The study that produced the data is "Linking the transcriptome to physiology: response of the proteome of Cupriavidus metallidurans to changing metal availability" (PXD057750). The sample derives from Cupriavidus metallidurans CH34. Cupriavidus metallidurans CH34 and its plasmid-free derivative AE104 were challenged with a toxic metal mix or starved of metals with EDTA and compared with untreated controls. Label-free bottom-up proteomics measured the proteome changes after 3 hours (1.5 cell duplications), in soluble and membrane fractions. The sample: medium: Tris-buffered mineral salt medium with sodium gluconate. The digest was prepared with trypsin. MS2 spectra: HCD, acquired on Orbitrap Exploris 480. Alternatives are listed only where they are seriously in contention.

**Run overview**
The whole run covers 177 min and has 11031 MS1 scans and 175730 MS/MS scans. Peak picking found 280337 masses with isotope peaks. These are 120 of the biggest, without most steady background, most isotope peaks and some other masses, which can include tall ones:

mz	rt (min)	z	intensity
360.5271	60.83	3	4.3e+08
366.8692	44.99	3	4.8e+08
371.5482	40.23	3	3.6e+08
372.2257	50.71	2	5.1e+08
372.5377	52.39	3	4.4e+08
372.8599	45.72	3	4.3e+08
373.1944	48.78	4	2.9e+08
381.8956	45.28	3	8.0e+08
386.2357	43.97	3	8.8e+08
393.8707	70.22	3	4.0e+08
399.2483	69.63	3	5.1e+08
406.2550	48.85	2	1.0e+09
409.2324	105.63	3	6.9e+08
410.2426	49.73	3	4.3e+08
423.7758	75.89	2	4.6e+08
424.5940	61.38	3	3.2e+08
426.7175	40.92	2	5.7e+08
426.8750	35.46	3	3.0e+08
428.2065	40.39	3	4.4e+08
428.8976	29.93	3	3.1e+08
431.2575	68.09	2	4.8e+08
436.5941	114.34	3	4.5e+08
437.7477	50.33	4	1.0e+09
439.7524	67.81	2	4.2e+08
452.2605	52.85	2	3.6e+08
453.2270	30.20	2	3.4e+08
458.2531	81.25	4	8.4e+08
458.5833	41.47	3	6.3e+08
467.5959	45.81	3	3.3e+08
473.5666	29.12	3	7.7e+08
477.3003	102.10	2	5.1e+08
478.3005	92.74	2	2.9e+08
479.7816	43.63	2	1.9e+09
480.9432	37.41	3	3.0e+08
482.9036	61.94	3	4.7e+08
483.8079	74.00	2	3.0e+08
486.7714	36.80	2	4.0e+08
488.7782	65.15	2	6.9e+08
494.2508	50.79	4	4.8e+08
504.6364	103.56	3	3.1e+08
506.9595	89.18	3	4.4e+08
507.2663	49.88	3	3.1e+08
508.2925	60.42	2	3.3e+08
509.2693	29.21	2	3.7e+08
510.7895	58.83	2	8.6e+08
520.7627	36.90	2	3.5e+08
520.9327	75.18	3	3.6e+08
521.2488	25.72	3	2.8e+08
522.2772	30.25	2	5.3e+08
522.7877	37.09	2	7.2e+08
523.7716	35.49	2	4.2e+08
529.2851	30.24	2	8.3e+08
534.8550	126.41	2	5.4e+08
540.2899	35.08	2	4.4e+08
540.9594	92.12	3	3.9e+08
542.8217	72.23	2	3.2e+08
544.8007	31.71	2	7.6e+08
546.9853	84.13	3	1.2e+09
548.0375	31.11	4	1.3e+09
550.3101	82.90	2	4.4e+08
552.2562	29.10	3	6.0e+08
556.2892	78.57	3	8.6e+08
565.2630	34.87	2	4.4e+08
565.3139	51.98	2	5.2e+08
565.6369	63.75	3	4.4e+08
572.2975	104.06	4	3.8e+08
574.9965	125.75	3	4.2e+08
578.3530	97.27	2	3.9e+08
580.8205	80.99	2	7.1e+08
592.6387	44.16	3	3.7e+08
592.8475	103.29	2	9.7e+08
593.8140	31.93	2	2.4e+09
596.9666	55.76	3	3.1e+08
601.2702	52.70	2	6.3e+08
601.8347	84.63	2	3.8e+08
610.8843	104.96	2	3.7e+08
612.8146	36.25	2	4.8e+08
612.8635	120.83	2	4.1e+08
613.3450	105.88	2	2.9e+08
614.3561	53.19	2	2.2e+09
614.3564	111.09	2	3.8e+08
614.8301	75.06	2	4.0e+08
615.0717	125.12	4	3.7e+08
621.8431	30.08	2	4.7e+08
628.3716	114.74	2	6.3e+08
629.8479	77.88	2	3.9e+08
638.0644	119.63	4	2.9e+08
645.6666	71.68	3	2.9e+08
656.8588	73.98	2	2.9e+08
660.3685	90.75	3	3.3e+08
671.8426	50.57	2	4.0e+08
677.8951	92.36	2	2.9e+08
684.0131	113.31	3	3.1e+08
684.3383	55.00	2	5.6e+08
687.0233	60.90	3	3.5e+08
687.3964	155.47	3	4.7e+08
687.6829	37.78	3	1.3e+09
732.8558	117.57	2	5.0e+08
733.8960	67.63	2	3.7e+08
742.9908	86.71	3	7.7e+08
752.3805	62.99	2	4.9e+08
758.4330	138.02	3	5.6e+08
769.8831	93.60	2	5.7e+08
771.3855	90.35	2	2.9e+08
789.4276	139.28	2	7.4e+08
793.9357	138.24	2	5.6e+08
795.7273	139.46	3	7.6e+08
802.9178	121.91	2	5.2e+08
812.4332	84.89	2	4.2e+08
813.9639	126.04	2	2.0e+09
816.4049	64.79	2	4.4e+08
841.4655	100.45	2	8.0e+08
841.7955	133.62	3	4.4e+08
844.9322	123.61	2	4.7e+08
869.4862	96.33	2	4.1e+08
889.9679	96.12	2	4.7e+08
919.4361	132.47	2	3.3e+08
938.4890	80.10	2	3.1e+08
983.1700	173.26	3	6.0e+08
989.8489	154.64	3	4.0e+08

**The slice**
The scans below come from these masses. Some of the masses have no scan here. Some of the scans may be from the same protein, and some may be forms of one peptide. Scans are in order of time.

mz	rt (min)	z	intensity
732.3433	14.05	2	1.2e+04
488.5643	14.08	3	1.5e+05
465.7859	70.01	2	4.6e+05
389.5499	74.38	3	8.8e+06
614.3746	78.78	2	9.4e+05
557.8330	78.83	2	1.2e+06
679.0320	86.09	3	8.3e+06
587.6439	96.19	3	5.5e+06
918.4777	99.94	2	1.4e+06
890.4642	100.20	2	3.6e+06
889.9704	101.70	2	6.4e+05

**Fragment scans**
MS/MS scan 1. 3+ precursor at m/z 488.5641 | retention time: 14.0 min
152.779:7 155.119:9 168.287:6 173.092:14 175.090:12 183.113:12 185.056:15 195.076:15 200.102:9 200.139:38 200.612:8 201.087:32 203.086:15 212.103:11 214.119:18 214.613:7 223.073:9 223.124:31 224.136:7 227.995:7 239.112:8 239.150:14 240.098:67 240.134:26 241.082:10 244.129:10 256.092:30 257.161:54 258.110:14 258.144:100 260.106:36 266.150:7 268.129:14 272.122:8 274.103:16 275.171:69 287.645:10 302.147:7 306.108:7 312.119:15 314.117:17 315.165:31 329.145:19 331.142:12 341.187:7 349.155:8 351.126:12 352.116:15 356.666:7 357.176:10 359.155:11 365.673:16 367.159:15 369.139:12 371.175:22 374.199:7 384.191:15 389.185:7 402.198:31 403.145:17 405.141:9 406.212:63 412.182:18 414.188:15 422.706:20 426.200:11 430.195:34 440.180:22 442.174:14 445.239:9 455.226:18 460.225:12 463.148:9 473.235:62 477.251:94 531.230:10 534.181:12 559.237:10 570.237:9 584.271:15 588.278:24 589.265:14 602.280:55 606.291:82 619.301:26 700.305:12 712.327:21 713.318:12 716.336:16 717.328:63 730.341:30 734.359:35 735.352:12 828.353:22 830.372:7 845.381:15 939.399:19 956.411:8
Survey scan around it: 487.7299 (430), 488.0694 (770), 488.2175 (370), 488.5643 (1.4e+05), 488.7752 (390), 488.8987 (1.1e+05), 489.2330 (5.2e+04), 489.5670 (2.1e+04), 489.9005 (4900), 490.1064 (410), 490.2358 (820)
Best match: AKDSAEQQEAMQK
Confidence in the match: secure, 99%
Source protein: 30S ribosomal protein S1 (rpsA, Q1LQG8)
Peak annotations: internal AE-28 173.092, internal AM-28 175.090, b2-17 183.113, b2 200.139, internal AE 201.087, internal AM 203.086, internal EQ-18 240.098, internal KD 244.129, internal DSA-18 256.092, y2-18 257.161, internal EQ 258.110, y2-17 258.144, internal MQ 260.106, internal DSA 274.103, y2 275.171, b3 315.165, internal AEQ 329.145, internal AMQ 331.142, b7-18^2 356.666, b7^2 365.673, b4-18 384.191, y3-17 389.185, b4 402.198, internal DSAE 403.145, y3 406.212, y7-18^2 422.706, a5 445.239, b5-18 455.226, y4-17 460.225, b5 473.235, y4 477.251, b6-18 584.271, y5-18 588.278, y5-17 589.265, b6 602.280, y5 606.291, b7-18 712.327, b7-17 713.318, y6-18 716.336, y6-17 717.328, b7 730.341, y6 734.359, y7-17 845.381

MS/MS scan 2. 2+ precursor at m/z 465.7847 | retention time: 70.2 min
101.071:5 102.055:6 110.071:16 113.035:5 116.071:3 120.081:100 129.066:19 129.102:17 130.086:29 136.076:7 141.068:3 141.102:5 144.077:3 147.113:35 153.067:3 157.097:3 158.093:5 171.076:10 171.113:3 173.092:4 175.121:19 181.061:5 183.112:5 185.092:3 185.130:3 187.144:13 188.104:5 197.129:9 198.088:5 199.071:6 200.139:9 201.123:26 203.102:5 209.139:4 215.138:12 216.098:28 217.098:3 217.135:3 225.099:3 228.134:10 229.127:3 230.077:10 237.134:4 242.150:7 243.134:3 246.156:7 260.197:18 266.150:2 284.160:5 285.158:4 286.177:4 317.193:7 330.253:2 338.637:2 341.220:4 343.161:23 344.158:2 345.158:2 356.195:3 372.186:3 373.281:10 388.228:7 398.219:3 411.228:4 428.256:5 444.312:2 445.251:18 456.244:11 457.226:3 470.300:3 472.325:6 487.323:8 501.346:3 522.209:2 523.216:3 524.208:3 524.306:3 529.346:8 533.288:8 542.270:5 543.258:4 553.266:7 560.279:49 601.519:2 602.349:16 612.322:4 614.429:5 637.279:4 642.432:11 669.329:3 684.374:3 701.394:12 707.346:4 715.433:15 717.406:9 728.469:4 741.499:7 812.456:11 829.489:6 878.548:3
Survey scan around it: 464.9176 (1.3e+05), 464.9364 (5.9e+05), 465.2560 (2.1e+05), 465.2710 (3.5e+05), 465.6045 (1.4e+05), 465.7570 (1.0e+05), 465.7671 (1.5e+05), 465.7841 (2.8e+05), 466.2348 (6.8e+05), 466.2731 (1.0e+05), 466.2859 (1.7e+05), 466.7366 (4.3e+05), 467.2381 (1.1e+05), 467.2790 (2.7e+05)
Best match: TTNLGALLK
Confidence in the match: probable, 90%
Source protein: 30S ribosomal protein S1 (rpsA, Q1LQG8)
Peak annotations: y1-18 129.102, y1-17 130.086, y1 147.113, b2-18 185.092, b2 203.102, y2 260.197, y3 373.281, y4 444.312, y5 501.346, y6 614.429, y7 728.469

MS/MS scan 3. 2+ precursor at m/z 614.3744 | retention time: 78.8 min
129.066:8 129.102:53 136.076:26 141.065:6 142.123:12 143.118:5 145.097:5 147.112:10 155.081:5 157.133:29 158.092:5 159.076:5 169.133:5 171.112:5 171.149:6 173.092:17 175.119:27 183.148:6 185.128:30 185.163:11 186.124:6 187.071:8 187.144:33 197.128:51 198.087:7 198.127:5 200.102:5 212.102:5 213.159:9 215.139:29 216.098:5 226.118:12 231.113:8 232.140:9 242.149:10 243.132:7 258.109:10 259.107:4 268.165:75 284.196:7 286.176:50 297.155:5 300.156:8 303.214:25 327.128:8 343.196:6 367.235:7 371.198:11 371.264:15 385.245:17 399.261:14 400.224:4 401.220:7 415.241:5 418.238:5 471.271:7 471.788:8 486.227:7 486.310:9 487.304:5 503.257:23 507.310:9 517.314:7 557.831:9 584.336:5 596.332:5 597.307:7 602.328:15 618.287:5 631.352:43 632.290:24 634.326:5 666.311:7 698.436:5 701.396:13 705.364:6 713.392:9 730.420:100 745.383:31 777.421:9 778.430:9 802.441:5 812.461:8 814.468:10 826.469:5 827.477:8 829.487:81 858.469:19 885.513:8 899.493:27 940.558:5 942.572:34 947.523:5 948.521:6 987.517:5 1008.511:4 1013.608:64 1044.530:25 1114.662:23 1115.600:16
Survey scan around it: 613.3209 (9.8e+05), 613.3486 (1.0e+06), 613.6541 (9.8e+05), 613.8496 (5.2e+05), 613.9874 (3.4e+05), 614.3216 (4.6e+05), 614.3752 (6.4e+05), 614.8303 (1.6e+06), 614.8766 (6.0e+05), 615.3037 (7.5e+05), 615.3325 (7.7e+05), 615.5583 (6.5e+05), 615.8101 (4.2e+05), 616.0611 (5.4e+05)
Best match: ITALVVNVDRK
Confidence in the match: secure, 99%
Source protein: 30S ribosomal protein S1 (rpsA, Q1LQG8)
Peak annotations: y1-18 129.102, internal TA-28 145.097, y1 147.112, internal TA-18 155.081, internal AL-28 157.133, internal TA 173.092, internal AL 185.128, internal LV-28 185.163, a2 187.144, b2-18 197.128, internal LV 213.159, b2 215.139, b3-18 268.165, internal ALV 284.196, b3 286.176, y2 303.214, a4 371.264, internal TALV 385.245, b4 399.261, y3 418.238, y8^2 471.788, y9^2 507.310, y4 517.314, y10^2 557.831, y5 631.352, y6-17 713.392, y6 730.420, y7-17 812.461, y7 829.487, y8 942.572, y9 1013.608, y10 1114.662

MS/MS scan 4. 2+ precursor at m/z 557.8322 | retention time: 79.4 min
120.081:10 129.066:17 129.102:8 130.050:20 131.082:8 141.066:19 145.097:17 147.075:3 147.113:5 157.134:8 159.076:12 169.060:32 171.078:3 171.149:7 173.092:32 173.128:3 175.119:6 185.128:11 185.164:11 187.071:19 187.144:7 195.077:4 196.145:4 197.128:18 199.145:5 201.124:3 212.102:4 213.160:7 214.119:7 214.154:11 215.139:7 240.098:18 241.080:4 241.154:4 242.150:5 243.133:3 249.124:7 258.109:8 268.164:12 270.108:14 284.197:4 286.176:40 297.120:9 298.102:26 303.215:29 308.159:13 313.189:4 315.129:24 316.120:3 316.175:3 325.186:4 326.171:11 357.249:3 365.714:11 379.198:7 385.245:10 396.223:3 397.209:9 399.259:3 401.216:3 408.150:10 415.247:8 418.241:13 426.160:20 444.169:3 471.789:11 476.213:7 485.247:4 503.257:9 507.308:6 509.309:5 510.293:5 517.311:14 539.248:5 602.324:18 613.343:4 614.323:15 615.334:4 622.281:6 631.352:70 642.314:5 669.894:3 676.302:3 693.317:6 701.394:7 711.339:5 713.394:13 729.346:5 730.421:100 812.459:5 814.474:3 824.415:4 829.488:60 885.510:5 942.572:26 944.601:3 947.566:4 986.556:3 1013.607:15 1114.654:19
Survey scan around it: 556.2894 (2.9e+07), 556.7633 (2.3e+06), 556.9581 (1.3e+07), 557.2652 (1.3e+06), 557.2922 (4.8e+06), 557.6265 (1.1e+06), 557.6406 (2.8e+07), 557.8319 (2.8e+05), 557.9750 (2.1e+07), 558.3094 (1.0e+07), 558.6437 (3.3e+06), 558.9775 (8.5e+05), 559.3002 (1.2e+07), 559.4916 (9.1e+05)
Relative to scan 3, the neutral mass is about 113.08 Da lighter. Recurring here: scan 3's y4, y5, y6, y7, y8, y8^2, y9 and y9^2. Moved by the same mass: that scan's b3 to 173.092 (b2 here), b4 to 286.176 (b3 here).
Best match: TALVVNVDRK
Confidence in the match: secure, 99%
Source protein: 30S ribosomal protein S1 (rpsA, Q1LQG8)
Peak annotations: y1-18 129.102, a2 145.097, y1 147.113, internal AL-28 157.134, internal VV-28 171.149, b2 173.092, internal AL 185.128, internal LV-28 185.164, internal VV 199.145, internal LV 213.160, internal VN 214.119, b3-18 268.164, internal ALV 284.197, b3 286.176, y2 303.215, internal VVN 313.189, a4 357.249, y6^2 365.714, b4 385.245, y3-17 401.216, y7^2 415.247, y3 418.241, y8^2 471.789, internal NVDR 485.247, y9^2 507.308, y4 517.311, y5-18 613.343, y5-17 614.323, y5 631.352, y6-17 713.394, y6 730.421, b8 812.459, y7 829.488, y8 942.572, y9 1013.607, prec 1114.654

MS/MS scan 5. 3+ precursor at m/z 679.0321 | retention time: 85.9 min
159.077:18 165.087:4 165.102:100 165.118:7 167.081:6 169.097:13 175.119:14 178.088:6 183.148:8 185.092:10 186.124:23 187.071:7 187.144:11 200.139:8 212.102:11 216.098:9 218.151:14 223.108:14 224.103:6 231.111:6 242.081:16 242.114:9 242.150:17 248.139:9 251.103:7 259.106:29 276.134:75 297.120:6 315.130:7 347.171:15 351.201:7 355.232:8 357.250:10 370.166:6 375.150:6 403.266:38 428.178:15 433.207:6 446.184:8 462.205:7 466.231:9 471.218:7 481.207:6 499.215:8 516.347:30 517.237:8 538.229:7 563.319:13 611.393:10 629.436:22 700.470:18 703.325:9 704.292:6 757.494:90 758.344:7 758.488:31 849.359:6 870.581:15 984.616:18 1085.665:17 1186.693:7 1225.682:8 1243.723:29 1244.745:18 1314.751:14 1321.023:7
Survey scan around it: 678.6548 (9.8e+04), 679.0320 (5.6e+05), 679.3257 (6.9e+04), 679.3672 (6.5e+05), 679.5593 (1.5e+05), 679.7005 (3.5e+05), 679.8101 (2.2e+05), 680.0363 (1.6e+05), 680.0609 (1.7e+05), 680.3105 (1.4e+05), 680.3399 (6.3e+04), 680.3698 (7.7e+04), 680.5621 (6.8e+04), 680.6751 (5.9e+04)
Best match: FQADTGTAGTTNLGALLK[+57.0215]AK
Confidence in the match: probable, 90%
Source protein: 30S ribosomal protein S1 (rpsA, Q1LQG8)
Peak annotations: internal TG 159.077, internal AD 187.071, y2-18 200.139, internal TN 216.098, y2 218.151, internal LGA 242.150, a2 248.139, b2-17 259.106, b2 276.134, internal QAD 315.130, b3 347.171, internal LGAL 355.232, internal DTGT 375.150, y3 403.266, b4 462.205, y4 516.347, y5 629.436, y6 700.470, b7-17 704.292, y7 757.494, b9 849.359, y8 870.581, y9 984.616, y10 1085.665, y11 1186.693, y12 1243.723, y13 1314.751

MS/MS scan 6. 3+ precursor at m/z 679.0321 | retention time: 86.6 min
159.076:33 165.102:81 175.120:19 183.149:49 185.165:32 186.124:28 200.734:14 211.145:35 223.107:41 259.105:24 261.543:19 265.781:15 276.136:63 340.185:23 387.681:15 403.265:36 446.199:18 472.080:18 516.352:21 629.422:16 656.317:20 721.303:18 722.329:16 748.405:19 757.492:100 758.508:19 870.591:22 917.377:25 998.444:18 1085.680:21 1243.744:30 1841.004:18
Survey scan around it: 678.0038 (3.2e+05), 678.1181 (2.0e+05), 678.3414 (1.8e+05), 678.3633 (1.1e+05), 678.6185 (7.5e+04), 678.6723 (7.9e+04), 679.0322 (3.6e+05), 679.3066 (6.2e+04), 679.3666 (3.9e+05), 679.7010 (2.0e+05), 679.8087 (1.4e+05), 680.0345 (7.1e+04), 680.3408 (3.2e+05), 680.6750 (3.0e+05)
Best match: FQADTGTAGTTNLGALLK[+57.0215]AK
Confidence in the match: outside chance, 30%
Alternatives: FQADTGTAGTTNLGALLKAK[+57.0215] (outside chance, 5%)
Source protein: 30S ribosomal protein S1 (rpsA, Q1LQG8), if the peptide is right
Peak annotations, assuming the first: b2-17 259.105, b2 276.136, y3 403.265, y4 516.352, b7 721.303, y7 757.492, y8 870.591, y10 1085.680, y12 1243.744

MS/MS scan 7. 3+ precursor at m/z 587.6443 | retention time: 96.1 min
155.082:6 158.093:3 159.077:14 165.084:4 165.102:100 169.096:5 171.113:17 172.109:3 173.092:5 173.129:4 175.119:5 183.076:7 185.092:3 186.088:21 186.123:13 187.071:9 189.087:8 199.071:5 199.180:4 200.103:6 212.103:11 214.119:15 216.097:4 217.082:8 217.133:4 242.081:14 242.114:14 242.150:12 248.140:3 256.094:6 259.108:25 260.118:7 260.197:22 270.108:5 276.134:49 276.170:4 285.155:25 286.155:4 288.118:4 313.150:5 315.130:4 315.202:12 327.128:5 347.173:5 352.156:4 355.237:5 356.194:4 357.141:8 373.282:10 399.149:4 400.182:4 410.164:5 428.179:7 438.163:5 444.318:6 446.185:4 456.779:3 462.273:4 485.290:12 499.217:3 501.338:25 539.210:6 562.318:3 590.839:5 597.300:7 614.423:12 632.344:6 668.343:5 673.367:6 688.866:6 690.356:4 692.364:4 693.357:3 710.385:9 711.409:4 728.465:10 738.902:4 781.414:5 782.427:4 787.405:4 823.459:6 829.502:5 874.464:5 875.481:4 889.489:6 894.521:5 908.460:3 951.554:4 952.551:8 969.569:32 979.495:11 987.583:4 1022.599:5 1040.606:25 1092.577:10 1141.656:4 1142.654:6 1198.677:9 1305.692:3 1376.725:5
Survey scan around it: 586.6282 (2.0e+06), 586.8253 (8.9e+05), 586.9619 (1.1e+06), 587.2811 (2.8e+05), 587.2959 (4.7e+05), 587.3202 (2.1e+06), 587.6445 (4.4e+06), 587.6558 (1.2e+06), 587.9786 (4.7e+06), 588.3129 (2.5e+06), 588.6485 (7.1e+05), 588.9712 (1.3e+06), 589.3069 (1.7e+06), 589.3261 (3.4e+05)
Against scan 5, the neutral mass is about 274.16 Da lighter. Recurring here: that scan's b2 and b3. Shifted by that mass: that scan's y12 to 969.569 (y10 here), y13 to 1040.606 (y11 here).
Best match: FQADTGTAGT[-18.0106]TNLGALLK
Confidence in the match: favoured, 80%
Alternatives: FQADTGTAGTT[-18.0106]NLGALLK (outside chance, 10%)
Source protein: 30S ribosomal protein S1 (rpsA, Q1LQG8)
Peak annotations, assuming the first: internal AGT[-18.0106] 212.103, internal GT[-18.0106]T 242.114, internal LGA 242.150, a2 248.140, b2-17 259.108, y2 260.197, internal ADT-18 270.108, b2 276.134, internal NLG 285.155, internal ADT 288.118, internal TAGT[-18.0106] 313.150, internal QAD 315.130, b3 347.173, internal NLGA 356.194, y3 373.282, y4 444.318, y9^2 456.779, y10^2 485.290, y5 501.338, y13-18^2 590.839, y6 614.423, y7 728.465, y10-18 951.554, y10-17 952.551, y10 969.569, y11-18 1022.599, y11 1040.606, y12 1141.656, y12 13C 1142.654, y13 1198.677

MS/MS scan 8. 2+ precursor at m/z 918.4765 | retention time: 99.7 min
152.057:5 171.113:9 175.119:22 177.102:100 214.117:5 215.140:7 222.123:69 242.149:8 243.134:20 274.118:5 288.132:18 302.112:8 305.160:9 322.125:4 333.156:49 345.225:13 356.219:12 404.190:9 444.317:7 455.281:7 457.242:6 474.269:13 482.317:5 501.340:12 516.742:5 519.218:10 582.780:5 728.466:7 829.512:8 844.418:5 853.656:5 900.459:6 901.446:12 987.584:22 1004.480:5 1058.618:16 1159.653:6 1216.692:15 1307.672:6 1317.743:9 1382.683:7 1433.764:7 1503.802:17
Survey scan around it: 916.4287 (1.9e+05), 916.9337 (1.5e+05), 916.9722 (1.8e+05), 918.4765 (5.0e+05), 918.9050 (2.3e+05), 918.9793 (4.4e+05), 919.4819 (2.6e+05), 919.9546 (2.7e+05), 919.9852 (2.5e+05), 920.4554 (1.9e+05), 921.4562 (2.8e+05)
Compared with scan 2, the neutral mass is about 905.38 Da heavier. The peaks in common include scan 2's y4, y5 and y7.
Best match: [+57.0215]-FQADTGTAGTTNLGALLK
Confidence in the match: favoured, 70%
Source protein: 30S ribosomal protein S1 (rpsA, Q1LQG8), if the peptide is right
Peak annotations: internal LG 171.113, a1 177.102, internal LGA 242.149, a2 305.160, b2 333.156, b3 404.190, y4 444.317, y5 501.340, b4 519.218, y7 728.466, y8 829.512, y10 987.584, y11 1058.618, y12 1159.653, y13 1216.692, y14 1317.743, y16 1503.802

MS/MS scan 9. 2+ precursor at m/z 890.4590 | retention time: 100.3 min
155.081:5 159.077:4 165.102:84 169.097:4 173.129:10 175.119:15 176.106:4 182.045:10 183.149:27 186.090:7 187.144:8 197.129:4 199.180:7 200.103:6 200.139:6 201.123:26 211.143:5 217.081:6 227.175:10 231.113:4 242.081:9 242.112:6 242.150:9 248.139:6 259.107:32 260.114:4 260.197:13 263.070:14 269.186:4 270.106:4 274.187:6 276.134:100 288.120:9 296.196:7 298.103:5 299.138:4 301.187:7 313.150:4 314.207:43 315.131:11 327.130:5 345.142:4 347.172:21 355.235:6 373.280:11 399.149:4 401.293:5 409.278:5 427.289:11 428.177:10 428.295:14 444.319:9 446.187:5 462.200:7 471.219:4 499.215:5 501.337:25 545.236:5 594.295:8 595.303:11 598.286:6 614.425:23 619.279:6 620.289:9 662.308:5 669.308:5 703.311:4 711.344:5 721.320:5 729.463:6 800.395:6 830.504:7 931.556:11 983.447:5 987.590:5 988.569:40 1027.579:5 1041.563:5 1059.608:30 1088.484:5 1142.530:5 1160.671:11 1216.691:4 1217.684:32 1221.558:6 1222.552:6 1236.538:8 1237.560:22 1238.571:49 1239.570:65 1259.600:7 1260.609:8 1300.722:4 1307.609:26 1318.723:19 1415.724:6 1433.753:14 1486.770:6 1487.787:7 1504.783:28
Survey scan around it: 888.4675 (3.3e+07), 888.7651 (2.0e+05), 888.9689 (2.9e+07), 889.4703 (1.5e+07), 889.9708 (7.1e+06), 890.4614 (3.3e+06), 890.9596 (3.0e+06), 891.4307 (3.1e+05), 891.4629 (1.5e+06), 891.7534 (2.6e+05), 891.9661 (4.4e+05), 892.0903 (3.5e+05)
Against scan 5, this peptide measures about 255.17 Da lighter. Recurring here: that scan's b2, b3 and b4. Moved by the same mass: scan 5's y10 to 830.504 (y8 here), y12 to 988.569 (y10 here).
Best match: FQADTGTAGTTN[+0.9840]LGALLK
Confidence in the match: secure, 98%
Source protein: 30S ribosomal protein S1 (rpsA, Q1LQG8)
Peak annotations: internal LGA 242.150, a2 248.139, b2-17 259.107, y2 260.197, b2 276.134, internal ADT 288.120, internal QAD 315.131, internal ADTG 345.142, b3 347.172, internal LGAL 355.235, y3 373.280, y4-17 427.289, y4 444.319, b4 462.200, y5 501.337, b5-18 545.236, y6 614.425, b7-18 703.311, b7 721.320, y7 729.463, y8 830.504, y9 931.556, y10 988.569, y11 1059.608, y12 1160.671, y13 1217.684, y14-18 1300.722, y14 1318.723, y15-18 1415.724, y15 1433.753, y16-18 1486.770, y16-17 1487.787, y16 1504.783

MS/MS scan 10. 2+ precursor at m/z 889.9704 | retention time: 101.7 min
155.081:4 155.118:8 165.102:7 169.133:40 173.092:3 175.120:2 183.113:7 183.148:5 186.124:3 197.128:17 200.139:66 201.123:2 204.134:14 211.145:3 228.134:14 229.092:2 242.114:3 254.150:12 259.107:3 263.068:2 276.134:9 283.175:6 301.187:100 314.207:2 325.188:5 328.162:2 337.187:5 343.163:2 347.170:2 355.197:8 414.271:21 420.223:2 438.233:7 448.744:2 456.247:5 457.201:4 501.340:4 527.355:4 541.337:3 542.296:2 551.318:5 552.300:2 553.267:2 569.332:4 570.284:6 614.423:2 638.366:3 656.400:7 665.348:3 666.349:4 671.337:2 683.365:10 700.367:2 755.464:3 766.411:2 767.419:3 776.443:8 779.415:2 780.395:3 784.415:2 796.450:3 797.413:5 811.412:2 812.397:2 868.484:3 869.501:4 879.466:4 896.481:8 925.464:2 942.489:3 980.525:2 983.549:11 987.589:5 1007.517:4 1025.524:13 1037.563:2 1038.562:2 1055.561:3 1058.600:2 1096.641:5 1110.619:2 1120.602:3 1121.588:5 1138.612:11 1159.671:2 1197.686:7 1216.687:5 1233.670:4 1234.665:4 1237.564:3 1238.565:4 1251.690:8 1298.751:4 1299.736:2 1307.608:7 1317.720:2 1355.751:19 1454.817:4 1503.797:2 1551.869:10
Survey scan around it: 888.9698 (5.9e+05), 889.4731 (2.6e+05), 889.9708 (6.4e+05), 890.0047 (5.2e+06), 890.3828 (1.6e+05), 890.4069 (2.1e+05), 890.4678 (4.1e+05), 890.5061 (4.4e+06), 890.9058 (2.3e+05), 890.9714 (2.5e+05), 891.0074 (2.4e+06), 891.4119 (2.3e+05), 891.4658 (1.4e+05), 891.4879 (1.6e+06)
Relative to scan 9, the neutral mass is about 0.98 Da lighter. Recurring here: scan 9's b2, b3, y5 and y6. Moved by the same mass: scan 9's y10 to 987.589, y12 to 1159.671, y13 to 1216.687, y14 to 1317.720, y16 to 1503.797.
Best match: FQADTGTAGTTNLGALLK
Confidence in the match: probable, 90%
Source protein: 30S ribosomal protein S1 (rpsA, Q1LQG8)
Peak annotations: b2-17 259.107, b2 276.134, b3 347.170, y5 501.340, y6 614.423, y10 987.589, y12 1159.671, y13 1216.687, y14-18 1299.736, y14 1317.720, y16 1503.797
Likely co-fragmented peptide: NIPVGTTINNVEILPGK (2+, m/z 890.00): y2 204.134, b2 228.134, y3 301.187, b3 325.188, y4 414.271, y5 527.355, y6 656.400, y7 755.464, b8 796.450, y9 983.549, y10 1096.641, y11 1197.686, y13 1355.751, y14 1454.817, y15 1551.869

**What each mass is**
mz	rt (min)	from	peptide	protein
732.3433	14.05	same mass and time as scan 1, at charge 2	AKDSAEQQEAMQK	rpsA
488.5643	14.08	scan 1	AKDSAEQQEAMQK	rpsA
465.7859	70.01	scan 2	TTNLGALLK	rpsA
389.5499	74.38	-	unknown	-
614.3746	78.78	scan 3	ITALVVNVDRK	rpsA
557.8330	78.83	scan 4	TALVVNVDRK	rpsA
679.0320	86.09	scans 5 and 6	FQADTGTAGTTNLGALLK[+57.0215]AK	rpsA
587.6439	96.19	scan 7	FQADTGTAGT[-18.0106]TNLGALLK (site uncertain)	rpsA
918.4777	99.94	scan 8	[+57.0215]-FQADTGTAGTTNLGALLK (uncertain)	rpsA, if the peptide is right
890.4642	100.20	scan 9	FQADTGTAGTTN[+0.9840]LGALLK	rpsA
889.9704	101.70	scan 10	FQADTGTAGTTNLGALLK	rpsA

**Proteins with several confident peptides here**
- Scans 1, 2, 3, 4, 5, 7, 9 and 10: 6 peptides of 30S ribosomal protein S1 (rpsA, Q1LQG8). These scans cover residues 506-516 and 526-558 of its 564 residues. Scans 6 and 8 may belong here too.